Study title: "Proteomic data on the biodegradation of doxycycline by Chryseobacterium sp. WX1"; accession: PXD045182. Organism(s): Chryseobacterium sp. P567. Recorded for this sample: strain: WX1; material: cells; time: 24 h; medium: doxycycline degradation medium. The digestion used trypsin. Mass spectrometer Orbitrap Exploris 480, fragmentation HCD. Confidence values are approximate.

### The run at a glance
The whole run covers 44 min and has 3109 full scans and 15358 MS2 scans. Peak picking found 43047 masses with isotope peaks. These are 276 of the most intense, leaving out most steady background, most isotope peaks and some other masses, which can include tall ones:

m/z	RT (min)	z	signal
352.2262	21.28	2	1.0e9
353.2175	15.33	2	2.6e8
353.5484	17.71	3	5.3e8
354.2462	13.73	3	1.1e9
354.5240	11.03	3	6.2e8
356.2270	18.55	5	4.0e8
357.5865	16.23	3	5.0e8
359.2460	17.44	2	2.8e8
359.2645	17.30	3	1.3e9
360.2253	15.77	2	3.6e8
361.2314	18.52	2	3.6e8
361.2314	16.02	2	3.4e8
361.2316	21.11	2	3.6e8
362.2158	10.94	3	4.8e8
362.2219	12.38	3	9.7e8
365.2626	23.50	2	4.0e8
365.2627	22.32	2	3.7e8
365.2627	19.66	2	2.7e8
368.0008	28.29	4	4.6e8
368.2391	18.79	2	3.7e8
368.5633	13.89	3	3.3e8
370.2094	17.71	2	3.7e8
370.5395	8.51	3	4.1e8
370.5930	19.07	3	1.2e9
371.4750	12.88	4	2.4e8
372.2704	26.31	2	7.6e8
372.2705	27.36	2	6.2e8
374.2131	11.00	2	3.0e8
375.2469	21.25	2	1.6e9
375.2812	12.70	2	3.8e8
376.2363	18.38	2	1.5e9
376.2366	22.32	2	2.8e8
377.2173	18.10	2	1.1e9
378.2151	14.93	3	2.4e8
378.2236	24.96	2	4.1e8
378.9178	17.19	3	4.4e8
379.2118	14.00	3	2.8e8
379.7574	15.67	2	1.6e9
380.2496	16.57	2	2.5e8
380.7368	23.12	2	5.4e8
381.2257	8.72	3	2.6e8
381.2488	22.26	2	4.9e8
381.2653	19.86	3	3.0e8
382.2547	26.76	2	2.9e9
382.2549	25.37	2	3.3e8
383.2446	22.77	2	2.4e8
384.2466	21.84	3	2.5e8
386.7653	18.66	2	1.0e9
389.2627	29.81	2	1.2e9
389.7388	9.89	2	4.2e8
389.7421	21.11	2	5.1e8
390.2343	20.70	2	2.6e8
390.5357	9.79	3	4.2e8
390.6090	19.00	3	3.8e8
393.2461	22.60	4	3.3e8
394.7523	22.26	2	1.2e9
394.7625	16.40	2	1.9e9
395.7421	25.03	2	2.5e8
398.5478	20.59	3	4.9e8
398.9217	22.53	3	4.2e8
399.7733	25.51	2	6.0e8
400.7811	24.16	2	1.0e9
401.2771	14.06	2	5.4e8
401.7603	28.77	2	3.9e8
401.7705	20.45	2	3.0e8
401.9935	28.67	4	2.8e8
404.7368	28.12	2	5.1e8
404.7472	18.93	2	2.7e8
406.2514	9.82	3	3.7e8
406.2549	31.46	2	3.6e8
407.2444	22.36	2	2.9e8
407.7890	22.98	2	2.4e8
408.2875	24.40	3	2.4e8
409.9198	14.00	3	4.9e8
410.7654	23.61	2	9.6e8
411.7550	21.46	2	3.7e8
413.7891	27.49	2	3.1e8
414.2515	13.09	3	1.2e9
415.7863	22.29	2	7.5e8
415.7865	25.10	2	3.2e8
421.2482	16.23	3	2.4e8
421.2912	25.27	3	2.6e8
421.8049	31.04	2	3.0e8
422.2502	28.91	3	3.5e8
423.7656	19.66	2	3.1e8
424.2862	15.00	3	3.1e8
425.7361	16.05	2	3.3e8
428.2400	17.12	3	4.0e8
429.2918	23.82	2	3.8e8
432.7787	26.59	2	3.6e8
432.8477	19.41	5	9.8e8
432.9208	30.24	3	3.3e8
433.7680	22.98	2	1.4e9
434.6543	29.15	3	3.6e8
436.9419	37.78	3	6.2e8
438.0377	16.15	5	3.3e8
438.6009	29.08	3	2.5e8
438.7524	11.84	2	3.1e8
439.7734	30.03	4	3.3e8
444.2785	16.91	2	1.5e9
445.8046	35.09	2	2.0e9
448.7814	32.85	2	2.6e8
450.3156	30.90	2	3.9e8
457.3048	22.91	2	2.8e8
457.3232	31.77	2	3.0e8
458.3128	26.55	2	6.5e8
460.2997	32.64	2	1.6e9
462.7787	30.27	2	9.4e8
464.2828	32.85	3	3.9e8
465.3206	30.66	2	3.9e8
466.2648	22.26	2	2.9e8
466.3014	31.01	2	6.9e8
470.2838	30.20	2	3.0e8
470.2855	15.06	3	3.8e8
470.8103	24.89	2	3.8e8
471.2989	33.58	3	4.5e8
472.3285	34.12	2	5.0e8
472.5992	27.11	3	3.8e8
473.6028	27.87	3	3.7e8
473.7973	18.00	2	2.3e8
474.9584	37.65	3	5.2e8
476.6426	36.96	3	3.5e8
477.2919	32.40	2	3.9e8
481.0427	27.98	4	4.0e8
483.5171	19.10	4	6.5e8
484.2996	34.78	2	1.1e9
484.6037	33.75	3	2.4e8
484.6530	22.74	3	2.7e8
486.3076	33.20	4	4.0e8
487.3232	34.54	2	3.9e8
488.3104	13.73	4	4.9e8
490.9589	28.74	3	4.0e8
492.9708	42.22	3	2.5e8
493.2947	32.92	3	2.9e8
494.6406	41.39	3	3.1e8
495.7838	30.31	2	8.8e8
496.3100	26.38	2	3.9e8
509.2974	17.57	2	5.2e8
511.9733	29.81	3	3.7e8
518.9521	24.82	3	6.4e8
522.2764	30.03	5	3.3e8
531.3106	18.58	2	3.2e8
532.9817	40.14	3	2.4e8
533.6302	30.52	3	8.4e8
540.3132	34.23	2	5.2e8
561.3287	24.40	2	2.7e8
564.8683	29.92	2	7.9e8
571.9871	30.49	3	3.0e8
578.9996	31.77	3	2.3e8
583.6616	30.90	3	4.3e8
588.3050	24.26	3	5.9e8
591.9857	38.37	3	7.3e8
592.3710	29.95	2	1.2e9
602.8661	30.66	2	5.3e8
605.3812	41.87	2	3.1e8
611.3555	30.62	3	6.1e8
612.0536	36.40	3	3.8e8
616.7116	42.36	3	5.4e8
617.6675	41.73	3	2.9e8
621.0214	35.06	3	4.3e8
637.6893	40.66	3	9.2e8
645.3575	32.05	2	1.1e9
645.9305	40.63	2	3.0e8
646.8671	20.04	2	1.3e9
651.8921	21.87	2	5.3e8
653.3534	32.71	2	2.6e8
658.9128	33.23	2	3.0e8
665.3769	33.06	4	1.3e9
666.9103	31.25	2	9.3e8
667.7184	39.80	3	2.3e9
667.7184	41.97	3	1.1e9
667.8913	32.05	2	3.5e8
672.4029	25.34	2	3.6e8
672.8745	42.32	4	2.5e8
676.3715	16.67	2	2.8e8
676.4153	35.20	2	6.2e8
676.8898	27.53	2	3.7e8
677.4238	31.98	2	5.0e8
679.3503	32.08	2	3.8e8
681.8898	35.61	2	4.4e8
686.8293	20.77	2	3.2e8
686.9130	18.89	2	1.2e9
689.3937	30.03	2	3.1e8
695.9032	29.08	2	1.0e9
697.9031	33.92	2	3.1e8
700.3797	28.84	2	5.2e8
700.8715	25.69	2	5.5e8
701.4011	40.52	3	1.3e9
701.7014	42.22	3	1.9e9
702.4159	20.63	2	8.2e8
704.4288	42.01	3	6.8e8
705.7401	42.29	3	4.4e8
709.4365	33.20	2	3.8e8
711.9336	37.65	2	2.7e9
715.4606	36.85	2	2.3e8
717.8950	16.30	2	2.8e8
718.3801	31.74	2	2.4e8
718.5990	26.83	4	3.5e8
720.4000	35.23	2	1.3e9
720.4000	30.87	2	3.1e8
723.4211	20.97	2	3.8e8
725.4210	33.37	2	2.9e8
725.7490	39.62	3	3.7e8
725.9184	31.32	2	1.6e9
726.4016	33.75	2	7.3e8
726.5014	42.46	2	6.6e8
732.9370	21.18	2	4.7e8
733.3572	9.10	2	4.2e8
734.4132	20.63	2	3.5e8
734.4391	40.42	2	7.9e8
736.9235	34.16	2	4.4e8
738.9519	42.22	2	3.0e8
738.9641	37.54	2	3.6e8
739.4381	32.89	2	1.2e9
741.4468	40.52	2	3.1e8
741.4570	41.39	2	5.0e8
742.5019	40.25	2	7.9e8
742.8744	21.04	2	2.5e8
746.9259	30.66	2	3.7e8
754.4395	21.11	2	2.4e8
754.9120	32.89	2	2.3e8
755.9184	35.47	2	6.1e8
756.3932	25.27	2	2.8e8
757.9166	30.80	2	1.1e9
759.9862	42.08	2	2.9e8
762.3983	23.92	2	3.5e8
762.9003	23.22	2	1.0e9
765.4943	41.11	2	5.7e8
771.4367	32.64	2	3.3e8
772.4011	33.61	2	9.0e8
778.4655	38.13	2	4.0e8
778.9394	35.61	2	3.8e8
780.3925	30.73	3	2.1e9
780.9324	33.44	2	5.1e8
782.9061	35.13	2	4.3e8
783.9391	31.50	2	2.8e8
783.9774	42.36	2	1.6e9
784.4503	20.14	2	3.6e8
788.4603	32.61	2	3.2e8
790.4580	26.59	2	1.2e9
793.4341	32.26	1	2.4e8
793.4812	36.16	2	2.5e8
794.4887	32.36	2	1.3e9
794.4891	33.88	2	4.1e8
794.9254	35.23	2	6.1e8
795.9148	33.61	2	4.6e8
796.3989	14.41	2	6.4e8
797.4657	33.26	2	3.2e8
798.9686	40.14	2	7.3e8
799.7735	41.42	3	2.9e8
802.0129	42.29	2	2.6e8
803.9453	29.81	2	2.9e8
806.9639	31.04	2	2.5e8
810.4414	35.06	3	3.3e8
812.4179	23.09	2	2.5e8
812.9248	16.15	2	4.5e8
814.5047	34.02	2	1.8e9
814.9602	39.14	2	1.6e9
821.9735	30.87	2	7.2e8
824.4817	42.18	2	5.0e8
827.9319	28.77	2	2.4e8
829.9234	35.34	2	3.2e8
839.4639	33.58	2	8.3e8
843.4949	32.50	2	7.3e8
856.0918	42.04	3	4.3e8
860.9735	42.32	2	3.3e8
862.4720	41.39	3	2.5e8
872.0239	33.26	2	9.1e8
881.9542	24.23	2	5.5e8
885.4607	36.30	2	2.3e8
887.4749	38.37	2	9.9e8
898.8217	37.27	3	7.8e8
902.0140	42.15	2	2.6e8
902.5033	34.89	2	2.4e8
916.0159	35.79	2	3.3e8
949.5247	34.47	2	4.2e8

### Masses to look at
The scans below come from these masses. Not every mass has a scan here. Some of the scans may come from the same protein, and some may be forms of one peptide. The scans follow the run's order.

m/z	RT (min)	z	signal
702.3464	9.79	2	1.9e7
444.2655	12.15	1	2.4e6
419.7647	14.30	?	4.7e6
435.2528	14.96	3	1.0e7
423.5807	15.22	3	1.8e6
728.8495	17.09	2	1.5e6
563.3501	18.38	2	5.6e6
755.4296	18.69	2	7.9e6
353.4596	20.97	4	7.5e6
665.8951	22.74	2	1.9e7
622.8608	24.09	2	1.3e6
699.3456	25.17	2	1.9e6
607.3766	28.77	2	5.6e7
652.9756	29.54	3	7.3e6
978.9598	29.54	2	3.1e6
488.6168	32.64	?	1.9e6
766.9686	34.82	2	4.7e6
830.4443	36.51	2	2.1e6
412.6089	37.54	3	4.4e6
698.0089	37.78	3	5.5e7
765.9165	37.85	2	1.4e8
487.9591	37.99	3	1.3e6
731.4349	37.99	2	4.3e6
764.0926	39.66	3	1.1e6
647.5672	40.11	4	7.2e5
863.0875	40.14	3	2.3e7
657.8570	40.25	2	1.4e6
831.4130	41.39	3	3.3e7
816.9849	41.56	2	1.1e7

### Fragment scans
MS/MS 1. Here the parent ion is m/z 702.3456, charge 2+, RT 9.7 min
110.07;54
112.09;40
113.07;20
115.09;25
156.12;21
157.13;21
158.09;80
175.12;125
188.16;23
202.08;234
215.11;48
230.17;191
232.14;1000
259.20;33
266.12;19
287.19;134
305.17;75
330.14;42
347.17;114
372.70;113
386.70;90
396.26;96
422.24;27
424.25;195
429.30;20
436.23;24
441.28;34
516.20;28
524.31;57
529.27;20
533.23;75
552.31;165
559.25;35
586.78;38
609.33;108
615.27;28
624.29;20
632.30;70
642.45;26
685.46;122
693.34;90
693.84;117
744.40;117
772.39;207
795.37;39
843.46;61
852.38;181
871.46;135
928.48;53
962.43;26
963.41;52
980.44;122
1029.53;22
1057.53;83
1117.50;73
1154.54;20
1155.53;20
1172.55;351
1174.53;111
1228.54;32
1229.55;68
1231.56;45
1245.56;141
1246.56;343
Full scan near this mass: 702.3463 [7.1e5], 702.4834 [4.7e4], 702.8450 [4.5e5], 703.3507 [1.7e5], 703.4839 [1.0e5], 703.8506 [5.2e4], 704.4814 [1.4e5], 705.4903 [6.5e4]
Call: (tmt)-GHQGYVGEDGR
Confidence in the match: almost certain, 99%
Protein: 1,4-dihydroxy-2-naphthoyl-CoA synthase (menB, A0A411DN19, Chryseobacterium indologenes)
Identified fragments:
mz,ion
175.12,y1
232.14,y2
347.17,y3
533.23,y5
632.30,y6
795.37,y7
852.38,y8
980.44,y9
1117.50,y10
559.25,y10++
287.19,b1
424.25,b2
552.31,b3
609.33,b4
772.39,b5
386.70,b5++
871.46,b6
436.23,b6++
928.48,b7
1057.53,b8
529.27,b8++
1172.55,b9
586.78,b9++
158.09,y1-NH3
215.11,y2-NH3
330.14,y3-NH3
516.20,y5-NH3
615.27,y6-NH3
962.43,y9-H2O
963.41,y9-NH3
1154.54,b9-H2O
1155.53,b9-NH3
259.20,a1
396.26,a2
524.31,a3
744.40,a5
843.46,a6
1029.53,a8
693.34,parent-H2O++
693.84,parent-NH3++
266.12,int(HQ)
110.07,immonium H
112.09,immonium R-NH3
230.17,whole tag

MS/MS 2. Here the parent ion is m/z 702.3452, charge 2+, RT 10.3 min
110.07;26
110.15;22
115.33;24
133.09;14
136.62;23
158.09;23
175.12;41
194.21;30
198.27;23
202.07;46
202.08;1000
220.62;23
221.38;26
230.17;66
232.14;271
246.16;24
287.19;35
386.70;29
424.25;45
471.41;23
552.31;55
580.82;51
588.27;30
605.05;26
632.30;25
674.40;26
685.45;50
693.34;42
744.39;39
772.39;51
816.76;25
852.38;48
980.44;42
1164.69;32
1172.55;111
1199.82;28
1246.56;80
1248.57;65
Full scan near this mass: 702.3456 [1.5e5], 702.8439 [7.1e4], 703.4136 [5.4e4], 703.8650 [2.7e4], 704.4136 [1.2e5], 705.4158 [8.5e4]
Same precursor as scan 1. The peaks in common include scan 1's b5, b5++, b9, y1, y2, y6, y8 and y9.
Call: (tmt)-GHQGYVGEDGR
Confidence in the match: almost certain, 99%
Protein: 1,4-dihydroxy-2-naphthoyl-CoA synthase (menB, A0A411DN19, Chryseobacterium indologenes)
Identified fragments:
mz,ion
175.12,y1
232.14,y2
632.30,y6
852.38,y8
980.44,y9
287.19,b1
424.25,b2
552.31,b3
772.39,b5
386.70,b5++
1172.55,b9
158.09,y1-NH3
744.39,a5
693.34,parent-H2O++
110.07,immonium H
230.17,whole tag

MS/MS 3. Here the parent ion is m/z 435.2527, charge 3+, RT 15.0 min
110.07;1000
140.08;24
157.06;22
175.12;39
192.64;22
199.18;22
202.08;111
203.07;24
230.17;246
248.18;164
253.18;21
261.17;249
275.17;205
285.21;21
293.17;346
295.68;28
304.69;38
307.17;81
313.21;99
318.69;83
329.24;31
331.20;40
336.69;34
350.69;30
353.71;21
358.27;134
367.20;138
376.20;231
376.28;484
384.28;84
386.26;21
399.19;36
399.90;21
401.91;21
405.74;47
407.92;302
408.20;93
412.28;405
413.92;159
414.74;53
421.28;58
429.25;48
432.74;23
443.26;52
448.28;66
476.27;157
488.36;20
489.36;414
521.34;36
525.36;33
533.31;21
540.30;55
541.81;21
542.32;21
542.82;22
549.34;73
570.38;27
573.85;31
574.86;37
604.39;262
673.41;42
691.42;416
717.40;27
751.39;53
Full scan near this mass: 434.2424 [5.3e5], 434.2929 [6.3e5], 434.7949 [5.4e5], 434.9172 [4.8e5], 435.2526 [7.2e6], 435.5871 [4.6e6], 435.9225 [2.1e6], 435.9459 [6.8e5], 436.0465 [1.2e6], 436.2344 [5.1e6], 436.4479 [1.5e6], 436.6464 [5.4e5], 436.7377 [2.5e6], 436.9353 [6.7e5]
Call: (tmt)-M(ox)VHSDLK(tmt)
Confidence in the match: almost certain, 98%
Protein: OmpA family protein (EU348_05915, A0A411DK75, Chryseobacterium indologenes)
Identified fragments:
mz,ion
376.28,y1
489.36,y2
604.39,y3
691.42,y4
414.74,y5++
476.27,b2
307.17,b3++
350.69,b4++
408.20,b5++
358.27,y1-H2O
673.41,y4-H2O
405.74,y5-H2O++
412.28,b2-CH4SO
549.34,b3-CH4SO
751.39,b5-CH4SO
399.19,b5-H2O++
448.28,a2
413.92,parent-CH4SO+++
429.25,parent-H2O+++
203.07,int(SD)
110.07,immonium H
230.17,whole tag

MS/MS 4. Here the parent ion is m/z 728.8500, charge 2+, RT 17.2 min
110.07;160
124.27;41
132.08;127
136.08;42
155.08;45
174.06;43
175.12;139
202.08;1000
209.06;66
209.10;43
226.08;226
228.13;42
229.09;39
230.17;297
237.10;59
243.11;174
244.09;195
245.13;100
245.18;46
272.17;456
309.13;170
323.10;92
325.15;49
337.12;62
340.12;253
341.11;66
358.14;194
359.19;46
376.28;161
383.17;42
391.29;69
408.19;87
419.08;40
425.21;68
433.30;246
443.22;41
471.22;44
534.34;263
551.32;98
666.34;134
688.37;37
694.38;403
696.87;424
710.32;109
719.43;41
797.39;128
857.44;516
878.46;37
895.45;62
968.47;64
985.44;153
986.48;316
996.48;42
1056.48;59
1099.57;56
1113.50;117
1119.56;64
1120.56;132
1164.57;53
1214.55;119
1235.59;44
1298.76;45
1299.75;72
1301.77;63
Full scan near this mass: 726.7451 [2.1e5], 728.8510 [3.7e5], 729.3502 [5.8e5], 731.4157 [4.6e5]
Call: ENNLEYC(cam)TGK(tmt)
Confidence in the match: almost certain, 99%
Protein: M28 family peptidase (EU348_17655, A0A411DRA9, Chryseobacterium indologenes)
Identified fragments:
mz,ion
376.28,y1
433.30,y2
534.34,y3
694.38,y4
857.44,y5
986.48,y6
1099.57,y7
244.09,b2
358.14,b3
471.22,b4
968.47,y6-H2O
226.08,b2-H2O
340.12,b3-H2O
341.11,b3-NH3
443.22,a4
136.08,immonium Y
230.17,whole tag

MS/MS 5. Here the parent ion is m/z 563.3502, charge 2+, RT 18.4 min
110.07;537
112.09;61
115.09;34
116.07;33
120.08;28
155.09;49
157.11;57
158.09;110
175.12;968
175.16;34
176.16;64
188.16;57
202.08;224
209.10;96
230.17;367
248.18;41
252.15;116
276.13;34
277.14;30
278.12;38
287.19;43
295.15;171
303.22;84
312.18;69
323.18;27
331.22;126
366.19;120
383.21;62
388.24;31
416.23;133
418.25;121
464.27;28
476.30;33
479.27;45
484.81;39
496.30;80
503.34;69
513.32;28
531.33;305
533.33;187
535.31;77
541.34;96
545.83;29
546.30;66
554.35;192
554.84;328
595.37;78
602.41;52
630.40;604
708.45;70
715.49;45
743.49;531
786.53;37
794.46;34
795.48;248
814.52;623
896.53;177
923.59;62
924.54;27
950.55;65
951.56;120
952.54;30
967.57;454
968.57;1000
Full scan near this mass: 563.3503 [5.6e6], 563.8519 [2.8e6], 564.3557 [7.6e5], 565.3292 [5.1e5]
Call: (tmt)-TSLVIAHR
Confidence in the match: almost certain, 99%
Protein: ABC transporter ATP-binding protein (EG352_16275, A0AAD0YYD1, Chryseobacterium indologenes)
Identified fragments:
mz,ion
175.12,y1
312.18,y2
383.21,y3
496.30,y4
595.37,y5
708.45,y6
795.48,y7
331.22,b1
418.25,b2
531.33,b3
630.40,b4
743.49,b5
814.52,b6
476.30,b7++
157.11,y1-H2O
158.09,y1-NH3
295.15,y2-NH3
366.19,y3-NH3
479.27,y4-NH3
513.32,b3-H2O
303.22,a1
503.34,a3
602.41,a4
715.49,a5
786.53,a6
554.35,parent-H2O++
554.84,parent-NH3++
209.10,int(AH)
110.07,immonium H
112.09,immonium R-NH3
230.17,whole tag

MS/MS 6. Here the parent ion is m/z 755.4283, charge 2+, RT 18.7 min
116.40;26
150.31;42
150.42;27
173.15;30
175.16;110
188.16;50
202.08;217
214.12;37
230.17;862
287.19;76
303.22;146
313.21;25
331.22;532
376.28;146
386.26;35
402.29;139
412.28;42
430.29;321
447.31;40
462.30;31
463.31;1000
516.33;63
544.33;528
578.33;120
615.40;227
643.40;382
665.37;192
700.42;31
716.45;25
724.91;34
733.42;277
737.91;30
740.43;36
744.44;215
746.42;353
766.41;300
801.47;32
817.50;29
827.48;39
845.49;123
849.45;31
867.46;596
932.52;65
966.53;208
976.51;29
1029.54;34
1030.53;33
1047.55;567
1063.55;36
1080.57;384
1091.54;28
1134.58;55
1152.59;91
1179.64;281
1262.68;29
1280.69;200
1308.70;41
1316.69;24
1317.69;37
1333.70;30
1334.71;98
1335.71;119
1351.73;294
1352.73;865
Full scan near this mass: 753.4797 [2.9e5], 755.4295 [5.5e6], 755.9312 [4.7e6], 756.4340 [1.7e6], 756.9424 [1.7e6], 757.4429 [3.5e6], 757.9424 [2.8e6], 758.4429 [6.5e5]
Call: (tmt)-TVNVTTSDSK(tmt)
Confidence in the match: almost certain, 99%
Protein: DUF1573 domain-containing protein (EU348_19910, A0A411DSL2, Chryseobacterium indologenes)
Identified fragments:
mz,ion
376.28,y1
463.31,y2
578.33,y3
665.37,y4
766.41,y5
867.46,y6
966.53,y7
1080.57,y8
1179.64,y9
331.22,b1
430.29,b2
544.33,b3
643.40,b4
744.44,b5
845.49,b6
932.52,b7
1047.55,b8
1134.58,b9
849.45,y6-H2O
1063.55,y8-NH3
412.28,b2-H2O
827.48,b6-H2O
1029.54,b8-H2O
1030.53,b8-NH3
303.22,a1
402.29,a2
516.33,a3
615.40,a4
716.45,a5
817.50,a6
746.42,parent-H2O++
214.12,int(VN)
230.17,whole tag

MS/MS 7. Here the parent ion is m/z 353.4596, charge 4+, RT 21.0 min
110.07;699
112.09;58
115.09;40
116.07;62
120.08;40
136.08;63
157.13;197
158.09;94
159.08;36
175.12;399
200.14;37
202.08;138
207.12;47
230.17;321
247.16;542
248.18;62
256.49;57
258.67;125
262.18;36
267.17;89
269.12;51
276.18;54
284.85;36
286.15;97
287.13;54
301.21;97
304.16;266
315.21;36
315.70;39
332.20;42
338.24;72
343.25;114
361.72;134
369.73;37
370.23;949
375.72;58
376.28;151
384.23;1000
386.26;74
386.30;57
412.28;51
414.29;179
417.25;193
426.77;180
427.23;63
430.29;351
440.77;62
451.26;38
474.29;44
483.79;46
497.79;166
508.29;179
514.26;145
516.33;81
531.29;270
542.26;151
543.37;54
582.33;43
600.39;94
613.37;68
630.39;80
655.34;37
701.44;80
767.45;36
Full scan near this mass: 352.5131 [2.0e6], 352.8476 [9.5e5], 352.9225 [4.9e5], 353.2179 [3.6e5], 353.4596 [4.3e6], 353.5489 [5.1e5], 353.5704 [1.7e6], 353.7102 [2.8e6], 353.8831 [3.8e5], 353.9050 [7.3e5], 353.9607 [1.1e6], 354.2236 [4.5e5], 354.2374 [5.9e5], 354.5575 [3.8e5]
Call: (tmt)-FRPHINLER
Confidence in the match: almost certain, 99%
Protein: GMP synthase (EG352_04540, A0AAD0YYE0, Chryseobacterium indologenes)
Identified fragments:
mz,ion
175.12,y1
304.16,y2
417.25,y3
531.29,y4
267.17,b2++
630.39,b3
315.70,b3++
767.45,b4
384.23,b4++
256.49,b4+++
440.77,b5++
497.79,b6++
332.20,b6+++
158.09,y1-NH3
286.15,y2-H2O
287.13,y2-NH3
514.26,y4-NH3
613.37,b3-NH3
375.72,b4-NH3++
110.07,immonium H
112.09,immonium R-NH3
120.08,immonium F
230.17,whole tag

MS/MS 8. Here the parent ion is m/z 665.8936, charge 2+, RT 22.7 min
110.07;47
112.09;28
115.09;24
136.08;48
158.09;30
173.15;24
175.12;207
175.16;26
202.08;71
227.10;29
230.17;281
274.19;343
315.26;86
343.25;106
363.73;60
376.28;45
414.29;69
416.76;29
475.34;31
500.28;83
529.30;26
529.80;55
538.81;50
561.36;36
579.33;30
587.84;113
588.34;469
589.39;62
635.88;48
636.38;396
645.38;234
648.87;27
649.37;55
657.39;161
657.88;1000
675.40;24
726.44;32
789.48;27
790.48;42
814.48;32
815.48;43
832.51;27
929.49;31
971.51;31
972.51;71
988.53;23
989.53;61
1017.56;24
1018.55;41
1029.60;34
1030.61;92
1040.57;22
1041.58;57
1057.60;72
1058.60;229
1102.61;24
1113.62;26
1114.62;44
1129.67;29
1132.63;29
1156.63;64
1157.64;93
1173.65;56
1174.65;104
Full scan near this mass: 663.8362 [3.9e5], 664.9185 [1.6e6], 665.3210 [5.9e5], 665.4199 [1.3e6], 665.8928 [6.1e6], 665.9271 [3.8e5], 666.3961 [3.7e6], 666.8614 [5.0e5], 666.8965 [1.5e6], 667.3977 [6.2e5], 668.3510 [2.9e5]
Call: (tmt)-IAFNRPEVR
Confidence in the match: almost certain, 99%
Protein: 1,4-dihydroxy-2-naphthoyl-CoA synthase (menB, A0A411DN19, Chryseobacterium indologenes)
Identified fragments:
mz,ion
175.12,y1
274.19,y2
500.28,y4
988.53,y8
343.25,b1
414.29,b2
561.36,b3
675.40,b4
1057.60,b7
529.30,b7++
158.09,y1-NH3
971.51,y8-NH3
814.48,b5-NH3
1040.57,b7-NH3
315.26,a1
1029.60,a7
657.39,parent-NH3++
112.09,immonium R-NH3
230.17,whole tag

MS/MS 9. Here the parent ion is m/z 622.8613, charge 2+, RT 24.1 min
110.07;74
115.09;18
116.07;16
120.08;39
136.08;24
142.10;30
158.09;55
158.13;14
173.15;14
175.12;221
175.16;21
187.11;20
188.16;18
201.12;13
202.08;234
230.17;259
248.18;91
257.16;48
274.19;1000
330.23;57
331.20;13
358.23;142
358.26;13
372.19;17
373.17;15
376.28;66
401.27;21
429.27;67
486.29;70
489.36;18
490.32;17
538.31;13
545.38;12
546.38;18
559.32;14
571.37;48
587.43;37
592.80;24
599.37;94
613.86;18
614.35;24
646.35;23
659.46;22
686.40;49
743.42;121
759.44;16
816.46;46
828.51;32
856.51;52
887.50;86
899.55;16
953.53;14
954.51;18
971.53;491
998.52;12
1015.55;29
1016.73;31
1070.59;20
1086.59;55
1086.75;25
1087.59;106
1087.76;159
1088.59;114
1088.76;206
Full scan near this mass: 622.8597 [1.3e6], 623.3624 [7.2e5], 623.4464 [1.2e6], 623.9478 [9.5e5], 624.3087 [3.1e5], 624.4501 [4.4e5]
Call: (tmt)-QAGLSGLDVR
Confidence in the match: almost certain, 99%
Protein: Cardiolipin synthase (AOB46_00110, A0A0N0IXQ6, Chryseobacterium indologenes)
Identified fragments:
mz,ion
175.12,y1
274.19,y2
559.32,y5
646.35,y6
759.44,y7
816.46,y8
887.50,y9
358.23,b1
429.27,b2
486.29,b3
599.37,b4
686.40,b5
743.42,b6
856.51,b7
971.53,b8
158.09,y1-NH3
257.16,y2-NH3
372.19,y3-NH3
953.53,b8-H2O
954.51,b8-NH3
330.23,a1
401.27,a2
571.37,a4
828.51,a7
613.86,parent-H2O++
614.35,parent-NH3++
201.12,int(LS)
373.17,int(SGLD)
230.17,whole tag

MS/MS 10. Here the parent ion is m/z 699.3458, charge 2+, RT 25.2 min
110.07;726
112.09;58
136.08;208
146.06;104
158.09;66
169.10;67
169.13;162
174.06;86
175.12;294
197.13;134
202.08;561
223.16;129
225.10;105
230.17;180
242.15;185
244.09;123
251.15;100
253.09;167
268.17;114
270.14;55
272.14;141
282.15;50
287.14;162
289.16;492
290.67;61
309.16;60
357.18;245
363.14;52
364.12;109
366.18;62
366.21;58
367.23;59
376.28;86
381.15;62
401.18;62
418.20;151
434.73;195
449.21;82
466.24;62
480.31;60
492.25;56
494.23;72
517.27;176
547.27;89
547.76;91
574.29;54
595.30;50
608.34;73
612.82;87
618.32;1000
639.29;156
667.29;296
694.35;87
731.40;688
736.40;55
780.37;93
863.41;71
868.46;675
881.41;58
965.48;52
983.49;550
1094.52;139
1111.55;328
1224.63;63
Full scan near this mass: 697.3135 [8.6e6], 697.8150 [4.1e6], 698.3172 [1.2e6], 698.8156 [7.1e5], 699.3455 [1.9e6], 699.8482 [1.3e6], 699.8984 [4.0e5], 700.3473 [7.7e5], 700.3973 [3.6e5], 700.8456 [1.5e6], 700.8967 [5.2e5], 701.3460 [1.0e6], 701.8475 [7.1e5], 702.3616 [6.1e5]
Call: (ac)-MLQDHITVENR
Confidence in the match: almost certain, 99%
Protein: DUF2750 domain-containing protein (AOB46_13415, A0A0N0ZU65, Chryseobacterium indologenes)
Identified fragments:
mz,ion
175.12,y1
289.16,y2
418.20,y3
517.27,y4
618.32,y5
731.40,y6
868.46,y7
434.73,y7++
983.49,y8
492.25,y8++
1111.55,y9
1224.63,y10
612.82,y10++
174.06,b1
287.14,b2
667.29,b5
780.37,b6
881.41,b7
158.09,y1-NH3
272.14,y2-NH3
401.18,y3-NH3
965.48,y8-H2O
1094.52,y9-NH3
547.27,y9-H2O++
547.76,y9-NH3++
863.41,b7-H2O
146.06,a1
639.29,a5
223.16,int(HI-CO)
225.10,int(DH-CO)
242.15,int(LQ)
244.09,int(QD)
251.15,int(HI)
253.09,int(DH)
357.18,int(LQD)
366.18,int(DHI)
381.15,int(QDH)
494.23,int(LQDH)
110.07,immonium H
112.09,immonium R-NH3

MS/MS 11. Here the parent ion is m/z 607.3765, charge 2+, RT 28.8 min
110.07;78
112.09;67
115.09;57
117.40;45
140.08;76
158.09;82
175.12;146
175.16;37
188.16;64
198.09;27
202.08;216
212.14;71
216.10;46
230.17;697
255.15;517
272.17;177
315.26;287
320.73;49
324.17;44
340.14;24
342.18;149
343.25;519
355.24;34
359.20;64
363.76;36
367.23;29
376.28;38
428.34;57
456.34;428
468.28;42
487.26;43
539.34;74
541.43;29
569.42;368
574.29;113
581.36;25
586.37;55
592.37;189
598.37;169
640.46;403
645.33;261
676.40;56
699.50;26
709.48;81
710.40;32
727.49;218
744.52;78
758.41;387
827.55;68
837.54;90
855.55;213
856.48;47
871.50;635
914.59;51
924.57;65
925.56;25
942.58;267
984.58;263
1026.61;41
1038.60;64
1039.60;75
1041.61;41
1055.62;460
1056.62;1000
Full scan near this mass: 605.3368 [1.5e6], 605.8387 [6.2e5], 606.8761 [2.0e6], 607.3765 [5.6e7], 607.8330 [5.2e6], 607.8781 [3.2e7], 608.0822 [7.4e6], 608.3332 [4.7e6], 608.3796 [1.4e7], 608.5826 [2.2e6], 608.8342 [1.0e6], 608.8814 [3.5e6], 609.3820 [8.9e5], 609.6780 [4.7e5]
Call: (tmt)-LLLASQSPR
Confidence in the match: about even, 50%
Other possibilities: (tmt)-ILLASQSPR, about even, 50%
Protein: dTTP/UTP pyrophosphatase (maf, A0AAD0Z3V1, Chryseobacterium indologenes)
Identified fragments (top candidate):
mz,ion
175.12,y1
272.17,y2
359.20,y3
487.26,y4
574.29,y5
645.33,y6
758.41,y7
871.50,y8
343.25,b1
456.34,b2
569.42,b3
640.46,b4
727.49,b5
855.55,b6
942.58,b7
158.09,y1-NH3
255.15,y2-NH3
342.18,y3-NH3
709.48,b5-H2O
837.54,b6-H2O
924.57,b7-H2O
925.56,b7-NH3
315.26,a1
428.34,a2
541.43,a3
699.50,a5
827.55,a6
914.59,a7
598.37,parent-H2O++
198.09,int(SQ-H2O)
216.10,int(SQ)
112.09,immonium R-NH3
230.17,whole tag

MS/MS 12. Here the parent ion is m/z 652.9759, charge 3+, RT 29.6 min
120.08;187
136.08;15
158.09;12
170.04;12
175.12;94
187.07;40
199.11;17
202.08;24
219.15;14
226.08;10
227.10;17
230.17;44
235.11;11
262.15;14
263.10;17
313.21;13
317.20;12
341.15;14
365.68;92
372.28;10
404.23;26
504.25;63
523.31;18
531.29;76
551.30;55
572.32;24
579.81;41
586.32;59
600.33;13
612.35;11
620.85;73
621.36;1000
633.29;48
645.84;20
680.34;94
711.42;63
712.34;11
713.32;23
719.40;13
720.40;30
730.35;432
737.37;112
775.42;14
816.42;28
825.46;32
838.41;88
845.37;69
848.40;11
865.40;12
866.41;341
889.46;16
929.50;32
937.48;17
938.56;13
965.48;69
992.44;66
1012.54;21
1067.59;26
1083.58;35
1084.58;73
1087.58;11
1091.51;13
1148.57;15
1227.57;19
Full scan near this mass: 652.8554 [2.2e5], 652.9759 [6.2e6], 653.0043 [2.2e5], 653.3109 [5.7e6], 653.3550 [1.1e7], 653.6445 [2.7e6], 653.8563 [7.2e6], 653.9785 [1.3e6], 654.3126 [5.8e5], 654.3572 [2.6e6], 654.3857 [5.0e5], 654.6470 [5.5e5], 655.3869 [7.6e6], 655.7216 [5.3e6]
Call: (tmt)-SSFEGEVFDPENQSR
Confidence in the match: almost certain, 99%
Protein: Hydrolase (EU348_21480, A0A411DTB7, Chryseobacterium indologenes)
Identified fragments:
mz,ion
175.12,y1
262.15,y2
504.25,y4
633.29,y5
730.35,y6
365.68,y6++
845.37,y7
992.44,y8
1091.51,y9
317.20,b1
404.23,b2
551.30,b3
680.34,b4
737.37,b5
866.41,b6
965.48,b7
1227.57,b9
158.09,y1-NH3
712.34,y6-H2O
713.32,y6-NH3
848.40,b6-H2O
523.31,a3
838.41,a6
937.48,a7
187.07,int(EG)
199.11,int(PE-CO)
227.10,int(PE)
235.11,int(SF)
263.10,int(FD)
341.15,int(PEN)
120.08,immonium F
230.17,whole tag

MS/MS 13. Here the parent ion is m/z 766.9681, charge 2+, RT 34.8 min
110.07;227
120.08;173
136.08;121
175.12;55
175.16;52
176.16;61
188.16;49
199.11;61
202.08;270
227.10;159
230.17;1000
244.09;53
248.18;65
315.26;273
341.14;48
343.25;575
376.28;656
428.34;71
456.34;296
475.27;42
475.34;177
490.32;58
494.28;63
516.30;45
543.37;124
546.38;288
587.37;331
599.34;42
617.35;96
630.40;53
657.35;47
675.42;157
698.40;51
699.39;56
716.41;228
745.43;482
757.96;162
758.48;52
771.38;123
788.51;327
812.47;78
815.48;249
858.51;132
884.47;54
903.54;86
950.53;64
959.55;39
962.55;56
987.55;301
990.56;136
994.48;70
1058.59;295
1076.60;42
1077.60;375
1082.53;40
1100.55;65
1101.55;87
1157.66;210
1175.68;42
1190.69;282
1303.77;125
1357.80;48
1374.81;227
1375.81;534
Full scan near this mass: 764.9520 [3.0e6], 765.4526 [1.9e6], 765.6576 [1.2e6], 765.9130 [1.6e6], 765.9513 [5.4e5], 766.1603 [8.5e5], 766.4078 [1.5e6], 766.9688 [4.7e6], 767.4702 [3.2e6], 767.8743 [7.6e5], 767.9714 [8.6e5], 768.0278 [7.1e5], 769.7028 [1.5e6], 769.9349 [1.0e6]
Call: (tmt)-LISSDLEAVK(tmt)
Confidence in the match: almost certain, 99%
Protein: Class I SAM-dependent RNA methyltransferase (EG352_21880, A0AAD0YZI5, Chryseobacterium indologenes)
Identified fragments:
mz,ion
376.28,y1
475.34,y2
546.38,y3
675.42,y4
788.51,y5
903.54,y6
990.56,y7
1077.60,y8
1190.69,y9
343.25,b1
456.34,b2
543.37,b3
630.40,b4
745.43,b5
858.51,b6
987.55,b7
1058.59,b8
1157.66,b9
315.26,a1
428.34,a2
757.96,parent-H2O++
230.17,whole tag

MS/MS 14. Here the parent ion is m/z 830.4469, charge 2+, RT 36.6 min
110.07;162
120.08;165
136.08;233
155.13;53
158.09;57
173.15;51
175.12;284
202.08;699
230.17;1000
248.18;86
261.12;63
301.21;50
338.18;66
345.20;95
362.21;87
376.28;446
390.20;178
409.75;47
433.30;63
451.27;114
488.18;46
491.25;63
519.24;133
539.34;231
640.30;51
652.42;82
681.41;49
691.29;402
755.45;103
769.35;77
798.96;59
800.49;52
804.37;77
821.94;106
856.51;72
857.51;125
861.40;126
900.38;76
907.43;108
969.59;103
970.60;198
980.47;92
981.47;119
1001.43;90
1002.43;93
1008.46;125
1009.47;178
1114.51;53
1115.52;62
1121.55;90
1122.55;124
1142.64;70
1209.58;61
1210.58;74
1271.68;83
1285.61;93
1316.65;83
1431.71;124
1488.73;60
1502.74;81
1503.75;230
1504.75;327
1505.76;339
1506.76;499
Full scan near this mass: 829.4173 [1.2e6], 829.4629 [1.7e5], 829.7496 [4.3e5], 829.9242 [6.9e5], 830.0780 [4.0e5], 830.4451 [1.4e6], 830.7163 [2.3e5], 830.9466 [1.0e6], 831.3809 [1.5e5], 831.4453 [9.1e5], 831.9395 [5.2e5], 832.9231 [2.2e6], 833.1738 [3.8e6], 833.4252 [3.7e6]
Call: (tmt)-C(cam)EGDLGFLYK(tmt)
Confidence in the match: almost certain, 99%
Protein: Class I SAM-dependent RNA methyltransferase (EG352_21880, A0AAD0YZI5, Chryseobacterium indologenes)
Identified fragments:
mz,ion
376.28,y1
539.34,y2
652.42,y3
856.51,y5
969.59,y6
390.20,b1
519.24,b2
691.29,b4
804.37,b5
861.40,b6
1008.46,b7
1121.55,b8
362.21,a1
491.25,a2
980.47,a7
821.94,parent-NH3++
120.08,immonium F
136.08,immonium Y
230.17,whole tag
1122.55,b8 isotope

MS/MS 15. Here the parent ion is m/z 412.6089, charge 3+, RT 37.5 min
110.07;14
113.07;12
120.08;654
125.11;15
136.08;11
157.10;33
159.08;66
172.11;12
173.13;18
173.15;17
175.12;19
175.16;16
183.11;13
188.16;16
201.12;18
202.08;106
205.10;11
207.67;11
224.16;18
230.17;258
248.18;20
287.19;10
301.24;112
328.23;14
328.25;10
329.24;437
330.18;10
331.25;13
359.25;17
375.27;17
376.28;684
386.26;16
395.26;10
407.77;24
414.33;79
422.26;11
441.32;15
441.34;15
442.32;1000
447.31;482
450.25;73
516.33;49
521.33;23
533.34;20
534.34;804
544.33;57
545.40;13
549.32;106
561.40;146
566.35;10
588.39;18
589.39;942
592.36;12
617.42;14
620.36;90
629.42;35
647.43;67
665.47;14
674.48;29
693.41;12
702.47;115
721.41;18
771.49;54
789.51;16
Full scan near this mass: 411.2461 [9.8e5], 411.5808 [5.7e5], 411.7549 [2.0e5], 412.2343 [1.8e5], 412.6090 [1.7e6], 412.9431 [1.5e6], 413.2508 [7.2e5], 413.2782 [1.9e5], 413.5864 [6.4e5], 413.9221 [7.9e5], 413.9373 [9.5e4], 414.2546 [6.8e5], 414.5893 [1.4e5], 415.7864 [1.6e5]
Call: (tmt)-VIFLSAK(tmt)
Confidence in the match: about even, 45%
Other possibilities: (tmt)-VLFLSAK(tmt), about even, 45%
Protein: Response regulator (EG352_00425, A0AAD0YS84, Chryseobacterium indologenes)
Identified fragments (top candidate):
mz,ion
376.28,y1
447.31,y2
224.16,y2++
534.34,y3
647.43,y4
329.24,b1
442.32,b2
589.39,b3
702.47,b4
789.51,b5
359.25,y1-NH3
516.33,y3-H2O
629.42,y4-H2O
771.49,b5-H2O
301.24,a1
414.33,a2
561.40,a3
674.48,a4
159.08,int(SA)
173.13,int(LS-CO)
183.11,int(LS-H2O)
201.12,int(LS)
120.08,immonium F
230.17,whole tag

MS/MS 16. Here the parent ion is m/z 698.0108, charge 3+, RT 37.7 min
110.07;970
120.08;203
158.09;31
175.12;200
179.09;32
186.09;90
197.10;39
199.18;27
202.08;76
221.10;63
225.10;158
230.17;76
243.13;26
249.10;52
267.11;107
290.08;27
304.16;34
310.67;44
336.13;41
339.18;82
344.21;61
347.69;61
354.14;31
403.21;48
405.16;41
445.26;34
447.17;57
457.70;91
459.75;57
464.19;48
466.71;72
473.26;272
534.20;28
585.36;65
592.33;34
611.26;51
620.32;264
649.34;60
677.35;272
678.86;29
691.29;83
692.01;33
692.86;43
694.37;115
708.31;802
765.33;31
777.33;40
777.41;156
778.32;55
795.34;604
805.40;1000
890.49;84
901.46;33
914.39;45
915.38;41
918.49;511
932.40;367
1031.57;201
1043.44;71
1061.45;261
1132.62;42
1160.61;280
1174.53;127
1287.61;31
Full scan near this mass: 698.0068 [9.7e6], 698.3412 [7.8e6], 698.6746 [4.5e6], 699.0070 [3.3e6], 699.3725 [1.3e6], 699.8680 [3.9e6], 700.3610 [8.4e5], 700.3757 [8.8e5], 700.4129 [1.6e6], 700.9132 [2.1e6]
Call: (tmt)-NEFGQLLEHSPFC(cam)ER
Confidence in the match: almost certain, 99%
Protein: Homogentisate 1,2-dioxygenase (AOB46_15965, A0A0N0ZU84, Chryseobacterium indologenes)
Identified fragments:
mz,ion
175.12,y1
304.16,y2
464.19,y3
611.26,y4
708.31,y5
795.34,y6
932.40,y7
466.71,y7++
1061.45,y8
1174.53,y9
1287.61,y10
344.21,b1
473.26,b2
620.32,b3
677.35,b4
805.40,b5
918.49,b6
1031.57,b7
1160.61,b8
649.34,b9++
692.86,b10++
158.09,y1-NH3
447.17,y3-NH3
691.29,y5-NH3
777.33,y6-H2O
778.32,y6-NH3
914.39,y7-H2O
915.38,y7-NH3
457.70,y7-H2O++
1043.44,y8-H2O
901.46,b6-NH3
445.26,a2
592.33,a3
777.41,a5
890.49,a6
1132.62,a8
692.01,parent-H2O+++
186.09,int(GQ)
197.10,int(HS-CO)
225.10,int(HS)
243.13,int(LE)
249.10,int(EH-H2O)
267.11,int(EH)
290.08,int(C(cam)E)
336.13,int(EHS-H2O)
354.14,int(EHS)
405.16,int(PFC(cam))
534.20,int(PFC(cam)E)
110.07,immonium H
120.08,immonium F
230.17,whole tag

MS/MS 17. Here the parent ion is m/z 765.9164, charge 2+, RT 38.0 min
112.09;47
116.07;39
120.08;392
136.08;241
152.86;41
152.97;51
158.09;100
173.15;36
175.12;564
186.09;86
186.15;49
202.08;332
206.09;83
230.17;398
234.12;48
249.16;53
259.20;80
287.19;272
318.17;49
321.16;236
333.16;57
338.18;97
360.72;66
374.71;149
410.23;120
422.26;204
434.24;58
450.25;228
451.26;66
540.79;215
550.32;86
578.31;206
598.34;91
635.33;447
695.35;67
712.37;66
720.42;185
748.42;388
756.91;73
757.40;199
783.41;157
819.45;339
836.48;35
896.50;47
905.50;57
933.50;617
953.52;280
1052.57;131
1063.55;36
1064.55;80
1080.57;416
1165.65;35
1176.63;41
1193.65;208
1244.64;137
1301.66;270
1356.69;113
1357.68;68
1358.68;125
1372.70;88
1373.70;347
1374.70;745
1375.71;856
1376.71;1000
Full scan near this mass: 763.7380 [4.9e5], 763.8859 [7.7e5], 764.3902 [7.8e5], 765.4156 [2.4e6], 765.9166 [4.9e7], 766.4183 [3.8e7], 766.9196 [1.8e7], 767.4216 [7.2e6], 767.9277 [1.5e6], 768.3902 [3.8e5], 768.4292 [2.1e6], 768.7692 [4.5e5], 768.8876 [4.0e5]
Call: (tmt)-GYQGIANFLYR
Confidence in the match: almost certain, 99%
Protein: Ferritin (EG352_05005, A0A1Z3W1B4, Chryseobacterium indologenes)
Identified fragments:
mz,ion
175.12,y1
338.18,y2
451.26,y3
598.34,y4
712.37,y5
783.41,y6
896.50,y7
953.52,y8
1244.64,y10
287.19,b1
450.25,b2
578.31,b3
635.33,b4
748.42,b5
819.45,b6
933.50,b7
1080.57,b8
1193.65,b9
158.09,y1-NH3
321.16,y2-NH3
434.24,y3-NH3
695.35,y5-NH3
1064.55,y9-NH3
1176.63,b9-NH3
259.20,a1
422.26,a2
550.32,a3
720.42,a5
905.50,a7
1052.57,a8
1165.65,a9
756.91,parent-H2O++
757.40,parent-NH3++
186.09,int(QG)
333.16,int(ANF)
112.09,immonium R-NH3
120.08,immonium F
136.08,immonium Y
230.17,whole tag

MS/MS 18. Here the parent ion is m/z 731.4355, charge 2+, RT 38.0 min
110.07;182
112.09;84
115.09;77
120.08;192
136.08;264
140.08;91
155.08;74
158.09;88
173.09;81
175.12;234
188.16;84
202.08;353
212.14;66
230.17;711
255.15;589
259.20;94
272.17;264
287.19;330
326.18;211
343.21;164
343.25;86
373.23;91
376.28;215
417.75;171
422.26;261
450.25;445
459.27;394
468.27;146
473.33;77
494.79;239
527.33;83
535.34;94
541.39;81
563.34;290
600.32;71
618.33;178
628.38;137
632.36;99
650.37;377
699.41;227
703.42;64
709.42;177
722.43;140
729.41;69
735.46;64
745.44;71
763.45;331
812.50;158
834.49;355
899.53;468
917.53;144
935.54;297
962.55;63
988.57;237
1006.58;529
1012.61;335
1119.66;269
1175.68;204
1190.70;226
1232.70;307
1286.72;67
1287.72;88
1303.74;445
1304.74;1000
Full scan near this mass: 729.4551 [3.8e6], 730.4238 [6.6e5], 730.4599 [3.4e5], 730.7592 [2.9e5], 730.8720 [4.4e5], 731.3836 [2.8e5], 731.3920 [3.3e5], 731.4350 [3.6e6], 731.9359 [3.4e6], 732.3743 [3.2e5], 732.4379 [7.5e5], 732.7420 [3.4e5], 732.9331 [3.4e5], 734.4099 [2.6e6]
Call: (tmt)-GYLSLATAIAPR
Confidence in the match: almost certain, 99%
Protein: Alpha/beta fold hydrolase (EU348_16885, A0A411DQW9, Chryseobacterium indologenes)
Identified fragments:
mz,ion
175.12,y1
272.17,y2
343.21,y3
527.33,y5
628.38,y6
699.41,y7
812.50,y8
899.53,y9
1012.61,y10
1175.68,y11
287.19,b1
450.25,b2
563.34,b3
650.37,b4
763.45,b5
834.49,b6
935.54,b7
1006.58,b8
1119.66,b9
1190.70,b10
158.09,y1-NH3
255.15,y2-NH3
326.18,y3-NH3
632.36,b4-H2O
745.44,b5-H2O
917.53,b7-H2O
988.57,b8-H2O
259.20,a1
422.26,a2
535.34,a3
735.46,a5
722.43,parent-H2O++
155.08,int(AT-H2O)
173.09,int(AT)
112.09,immonium R-NH3
136.08,immonium Y
230.17,whole tag

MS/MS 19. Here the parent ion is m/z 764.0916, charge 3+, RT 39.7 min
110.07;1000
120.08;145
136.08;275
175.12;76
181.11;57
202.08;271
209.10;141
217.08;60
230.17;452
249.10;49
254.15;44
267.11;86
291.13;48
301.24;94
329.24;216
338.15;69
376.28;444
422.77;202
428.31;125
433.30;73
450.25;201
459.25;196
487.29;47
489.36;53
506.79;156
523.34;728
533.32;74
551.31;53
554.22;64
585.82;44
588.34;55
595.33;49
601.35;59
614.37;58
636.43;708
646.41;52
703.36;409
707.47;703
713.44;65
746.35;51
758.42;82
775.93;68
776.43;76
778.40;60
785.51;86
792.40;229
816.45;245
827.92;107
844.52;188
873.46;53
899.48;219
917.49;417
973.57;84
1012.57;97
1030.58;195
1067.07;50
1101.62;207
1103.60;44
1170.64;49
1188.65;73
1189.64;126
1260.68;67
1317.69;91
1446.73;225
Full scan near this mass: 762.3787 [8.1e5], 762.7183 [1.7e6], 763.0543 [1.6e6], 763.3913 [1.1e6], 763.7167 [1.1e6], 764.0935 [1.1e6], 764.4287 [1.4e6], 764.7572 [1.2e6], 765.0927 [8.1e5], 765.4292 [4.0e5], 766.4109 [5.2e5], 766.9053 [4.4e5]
Call: (tmt)-VVC(cam)DLTLASEEHAIFK(tmt)
Confidence in the match: almost certain, 99%
Protein: 1,4-dihydroxy-2-naphthoyl-CoA synthase (menB, A0A411DN19, Chryseobacterium indologenes)
Identified fragments:
mz,ion
376.28,y1
523.34,y2
636.43,y3
707.47,y4
844.52,y5
422.77,y5++
973.57,y6
487.29,y6++
1189.64,y8
595.33,y8++
1260.68,y9
329.24,b1
428.31,b2
588.34,b3
703.36,b4
816.45,b5
917.49,b6
1030.58,b7
1101.62,b8
1188.65,b9
1317.69,b10
1446.73,b11
792.40,b12++
827.92,b13++
899.48,b6-H2O
1012.57,b7-H2O
1170.64,b9-H2O
301.24,a1
758.42,parent-NH3+++
181.11,int(HA-CO)
209.10,int(HA)
217.08,int(SE)
249.10,int(EH-H2O)
267.11,int(EH)
338.15,int(EHA)
110.07,immonium H
120.08,immonium F
230.17,whole tag

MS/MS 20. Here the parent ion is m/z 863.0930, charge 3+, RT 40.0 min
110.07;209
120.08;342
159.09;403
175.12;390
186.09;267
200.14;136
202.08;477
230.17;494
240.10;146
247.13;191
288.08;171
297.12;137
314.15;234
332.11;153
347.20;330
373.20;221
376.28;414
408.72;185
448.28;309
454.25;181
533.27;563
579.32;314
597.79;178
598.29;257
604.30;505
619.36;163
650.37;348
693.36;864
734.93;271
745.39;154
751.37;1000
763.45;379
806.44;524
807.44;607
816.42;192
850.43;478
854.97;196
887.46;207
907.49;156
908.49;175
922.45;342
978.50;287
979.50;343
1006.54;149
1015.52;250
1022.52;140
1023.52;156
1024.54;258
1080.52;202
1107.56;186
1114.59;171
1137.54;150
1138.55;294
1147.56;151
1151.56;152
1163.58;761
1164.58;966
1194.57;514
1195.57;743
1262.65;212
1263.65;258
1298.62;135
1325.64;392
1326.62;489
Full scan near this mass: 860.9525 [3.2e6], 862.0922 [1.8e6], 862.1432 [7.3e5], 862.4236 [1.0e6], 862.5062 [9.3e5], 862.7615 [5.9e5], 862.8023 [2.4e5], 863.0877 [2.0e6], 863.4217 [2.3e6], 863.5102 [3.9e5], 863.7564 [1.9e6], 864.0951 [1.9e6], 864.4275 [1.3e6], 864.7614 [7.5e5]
Call: (tmt)-FAMNLTDDGMVGQQVFAGEATR
Confidence in the match: highly likely, 90%
Protein: 1,4-dihydroxy-2-naphthoyl-CoA synthase (menB, A0A411DN19, Chryseobacterium indologenes)
Identified fragments:
mz,ion
175.12,y1
347.20,y3
533.27,y5
604.30,y6
751.37,y7
850.43,y8
978.50,y9
1163.58,y11
1262.65,y12
448.28,b2
579.32,b3
693.36,b4
806.44,b5
907.49,b6
1022.52,b7
1137.54,b8
1194.57,b9
288.08,int(DDG)
314.15,int(GQQ)
332.11,int(TDD)
120.08,immonium F
230.17,whole tag
908.49,b6 isotope
979.50,y9 isotope
1023.52,b7 isotope
1164.58,y11 isotope
1195.57,b9 isotope
1263.65,y12 isotope

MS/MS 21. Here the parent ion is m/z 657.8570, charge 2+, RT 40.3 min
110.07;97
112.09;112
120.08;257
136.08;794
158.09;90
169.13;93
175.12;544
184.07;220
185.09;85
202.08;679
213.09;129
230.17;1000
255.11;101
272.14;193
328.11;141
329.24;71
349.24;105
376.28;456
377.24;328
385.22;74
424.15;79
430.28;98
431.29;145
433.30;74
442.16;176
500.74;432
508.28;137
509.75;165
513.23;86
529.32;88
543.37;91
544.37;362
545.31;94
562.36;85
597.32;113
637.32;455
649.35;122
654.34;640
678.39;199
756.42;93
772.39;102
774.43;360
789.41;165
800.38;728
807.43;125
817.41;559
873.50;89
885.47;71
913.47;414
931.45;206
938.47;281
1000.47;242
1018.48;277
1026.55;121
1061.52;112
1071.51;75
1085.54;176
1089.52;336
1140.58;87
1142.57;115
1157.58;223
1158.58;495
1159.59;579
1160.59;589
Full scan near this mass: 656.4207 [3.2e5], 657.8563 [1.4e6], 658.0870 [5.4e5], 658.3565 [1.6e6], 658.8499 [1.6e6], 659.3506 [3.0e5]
Call: (tmt)-FMEYILNR
Confidence in the match: almost certain, 99%
Protein: Ferritin (EG352_05005, A0A1Z3W1B4, Chryseobacterium indologenes)
Identified fragments:
mz,ion
175.12,y1
678.39,y5
807.43,y6
938.47,y7
377.24,b1
508.28,b2
637.32,b3
800.38,b4
913.47,b5
1026.55,b6
158.09,y1-NH3
272.14,y2-NH3
385.22,y3-NH3
349.24,a1
772.39,a4
885.47,a5
649.35,parent-NH3++
424.15,int(MEY)
112.09,immonium R-NH3
120.08,immonium F
136.08,immonium Y
230.17,whole tag

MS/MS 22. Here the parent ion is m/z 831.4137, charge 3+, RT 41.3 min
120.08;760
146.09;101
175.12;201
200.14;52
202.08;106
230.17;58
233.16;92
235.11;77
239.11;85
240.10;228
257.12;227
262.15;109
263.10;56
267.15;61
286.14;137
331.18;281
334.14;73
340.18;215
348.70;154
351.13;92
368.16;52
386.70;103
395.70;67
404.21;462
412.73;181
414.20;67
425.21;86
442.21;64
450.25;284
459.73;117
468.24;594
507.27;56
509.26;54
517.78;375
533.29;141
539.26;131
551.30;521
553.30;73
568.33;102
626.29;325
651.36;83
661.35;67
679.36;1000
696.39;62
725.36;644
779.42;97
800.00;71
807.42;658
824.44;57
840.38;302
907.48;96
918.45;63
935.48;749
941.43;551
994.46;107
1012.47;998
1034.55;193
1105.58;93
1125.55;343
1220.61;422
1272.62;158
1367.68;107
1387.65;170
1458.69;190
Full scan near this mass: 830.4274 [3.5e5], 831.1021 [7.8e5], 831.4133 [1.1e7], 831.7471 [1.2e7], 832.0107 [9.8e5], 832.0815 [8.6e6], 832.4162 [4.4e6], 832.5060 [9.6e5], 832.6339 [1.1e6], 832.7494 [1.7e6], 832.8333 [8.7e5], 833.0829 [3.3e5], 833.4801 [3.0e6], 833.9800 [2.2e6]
Call: (tmt)-GYTQQQVADFIATDVSNYSR
Confidence in the match: almost certain, 99%
Protein: XRE family transcriptional regulator (EG352_11725, A0A3G5Z0C9, Chryseobacterium indologenes)
Identified fragments:
mz,ion
175.12,y1
262.15,y2
425.21,y3
539.26,y4
626.29,y5
725.36,y6
840.38,y7
941.43,y8
1012.47,y9
1125.55,y10
1272.62,y11
1387.65,y12
1458.69,y13
450.25,b2
551.30,b3
679.36,b4
807.42,b5
935.48,b6
1034.55,b7
1105.58,b8
1220.61,b9
1367.68,b10
994.46,y9-H2O
533.29,b3-H2O
661.35,b4-H2O
918.45,b6-NH3
651.36,a4
779.42,a5
907.48,a6
235.11,int(DF-CO)
257.12,int(QQ)
263.10,int(DF)
286.14,int(VAD)
334.14,int(ADF)
414.20,int(QVAD)
120.08,immonium F
230.17,whole tag

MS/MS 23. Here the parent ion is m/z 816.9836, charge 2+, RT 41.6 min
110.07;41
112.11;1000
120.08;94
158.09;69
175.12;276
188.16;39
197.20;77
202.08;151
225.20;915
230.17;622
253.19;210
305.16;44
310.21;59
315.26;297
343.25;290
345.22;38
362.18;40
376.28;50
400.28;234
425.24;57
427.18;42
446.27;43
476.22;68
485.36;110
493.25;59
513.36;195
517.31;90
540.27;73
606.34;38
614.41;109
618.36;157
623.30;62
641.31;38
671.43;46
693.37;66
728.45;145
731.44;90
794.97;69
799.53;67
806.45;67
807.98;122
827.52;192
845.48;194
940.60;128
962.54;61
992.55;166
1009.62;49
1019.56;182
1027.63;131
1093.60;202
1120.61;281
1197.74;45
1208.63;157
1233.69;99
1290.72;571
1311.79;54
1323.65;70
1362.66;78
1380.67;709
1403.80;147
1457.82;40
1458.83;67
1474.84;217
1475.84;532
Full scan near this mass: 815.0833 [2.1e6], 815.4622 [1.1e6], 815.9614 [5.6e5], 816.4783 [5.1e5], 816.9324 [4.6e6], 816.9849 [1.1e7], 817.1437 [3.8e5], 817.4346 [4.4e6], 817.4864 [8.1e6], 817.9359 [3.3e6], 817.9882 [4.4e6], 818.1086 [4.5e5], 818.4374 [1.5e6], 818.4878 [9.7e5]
Call: (tmt)-IGLTGGVLSLGGGFR
Confidence in the match: almost certain, 99%
Protein: T9SS type A sorting domain-containing protein (EU348_12550, A0A411DNM2, Chryseobacterium indologenes)
Identified fragments:
mz,ion
175.12,y1
493.25,y5
606.34,y6
693.37,y7
806.45,y8
962.54,y10
1019.56,y11
1120.61,y12
1233.69,y13
1290.72,y14
343.25,b1
400.28,b2
513.36,b3
614.41,b4
671.43,b5
728.45,b6
827.52,b7
940.60,b8
1027.63,b9
1197.74,b11
1311.79,b13
158.09,y1-NH3
305.16,y2-NH3
362.18,y3-NH3
476.22,y5-NH3
1009.62,b9-H2O
315.26,a1
485.36,a3
799.53,a7
807.98,parent-H2O++
120.08,immonium F
230.17,whole tag

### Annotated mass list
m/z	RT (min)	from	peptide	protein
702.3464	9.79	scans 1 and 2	(tmt)-GHQGYVGEDGR	menB
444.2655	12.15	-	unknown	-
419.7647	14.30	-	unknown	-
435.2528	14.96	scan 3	(tmt)-M(ox)VHSDLK(tmt)	OmpA family protein (A0A411DK75)
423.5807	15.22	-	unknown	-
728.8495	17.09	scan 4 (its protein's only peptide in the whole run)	ENNLEYC(cam)TGK(tmt)	M28 family peptidase (A0A411DRA9) (rests on one peptide)
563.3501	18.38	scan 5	(tmt)-TSLVIAHR	ABC transporter ATP-binding protein (A0AAD0YYD1)
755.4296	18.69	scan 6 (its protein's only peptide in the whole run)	(tmt)-TVNVTTSDSK(tmt)	DUF1573 domain-containing protein (A0A411DSL2) (rests on one peptide)
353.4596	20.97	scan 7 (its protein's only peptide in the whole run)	(tmt)-FRPHINLER	GMP synthase (A0AAD0YYE0) (rests on one peptide)
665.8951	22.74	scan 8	(tmt)-IAFNRPEVR	menB
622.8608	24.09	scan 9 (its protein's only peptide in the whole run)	(tmt)-QAGLSGLDVR	Cardiolipin synthase (A0A0N0IXQ6) (rests on one peptide)
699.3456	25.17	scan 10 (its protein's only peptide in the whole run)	(ac)-MLQDHITVENR	DUF2750 domain-containing protein (A0A0N0ZU65) (rests on one peptide)
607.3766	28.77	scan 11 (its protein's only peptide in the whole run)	(tmt)-LLLASQSPR (I or L uncertain)	maf (rests on one peptide)
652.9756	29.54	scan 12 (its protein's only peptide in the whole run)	(tmt)-SSFEGEVFDPENQSR	Hydrolase (A0A411DTB7) (rests on one peptide)
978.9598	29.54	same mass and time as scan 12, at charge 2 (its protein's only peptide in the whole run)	(tmt)-SSFEGEVFDPENQSR	Hydrolase (A0A411DTB7) (rests on one peptide)
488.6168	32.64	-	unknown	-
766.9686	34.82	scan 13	(tmt)-LISSDLEAVK(tmt)	Class I SAM-dependent RNA methyltransferase (A0AAD0YZI5)
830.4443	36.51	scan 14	(tmt)-C(cam)EGDLGFLYK(tmt)	Class I SAM-dependent RNA methyltransferase (A0AAD0YZI5)
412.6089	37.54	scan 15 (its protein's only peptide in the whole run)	(tmt)-VIFLSAK(tmt) (I or L uncertain)	Response regulator (A0AAD0YS84) (rests on one peptide)
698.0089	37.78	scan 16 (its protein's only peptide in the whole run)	(tmt)-NEFGQLLEHSPFC(cam)ER	Homogentisate 1,2-dioxygenase (A0A0N0ZU84) (rests on one peptide)
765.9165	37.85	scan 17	(tmt)-GYQGIANFLYR	Ferritin (A0A1Z3W1B4)
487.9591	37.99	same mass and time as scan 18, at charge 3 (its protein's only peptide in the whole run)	(tmt)-GYLSLATAIAPR	Alpha/beta fold hydrolase (A0A411DQW9) (rests on one peptide)
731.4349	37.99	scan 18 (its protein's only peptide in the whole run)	(tmt)-GYLSLATAIAPR	Alpha/beta fold hydrolase (A0A411DQW9) (rests on one peptide)
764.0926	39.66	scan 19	(tmt)-VVC(cam)DLTLASEEHAIFK(tmt)	menB
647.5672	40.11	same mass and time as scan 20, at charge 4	(tmt)-FAMNLTDDGMVGQQVFAGEATR	menB
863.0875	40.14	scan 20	(tmt)-FAMNLTDDGMVGQQVFAGEATR	menB
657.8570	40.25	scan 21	(tmt)-FMEYILNR	Ferritin (A0A1Z3W1B4)
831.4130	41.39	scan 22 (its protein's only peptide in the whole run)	(tmt)-GYTQQQVADFIATDVSNYSR	XRE family transcriptional regulator (A0A3G5Z0C9) (rests on one peptide)
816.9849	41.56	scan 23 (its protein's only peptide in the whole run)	(tmt)-IGLTGGVLSLGGGFR	T9SS type A sorting domain-containing protein (A0A411DNM2) (rests on one peptide)

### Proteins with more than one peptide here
- Scans 1, 2, 8, 19 and 20: 4 peptides of 1,4-dihydroxy-2-naphthoyl-CoA synthase (menB, A0A411DN19, Chryseobacterium indologenes). These scans cover residues 24-32, 85-95, 131-146 and 227-248 of its 278 residues.
- Scans 13 and 14: 2 peptides of Class I SAM-dependent RNA methyltransferase (EG352_21880, A0AAD0YZI5, Chryseobacterium indologenes). These scans cover residues 41-50 and 339-348 of its 389 residues.
- Scans 17 and 21: 2 peptides of Ferritin (EG352_05005, A0A1Z3W1B4, Chryseobacterium indologenes). These scans cover residues 39-49 and 61-68 of its 183 residues.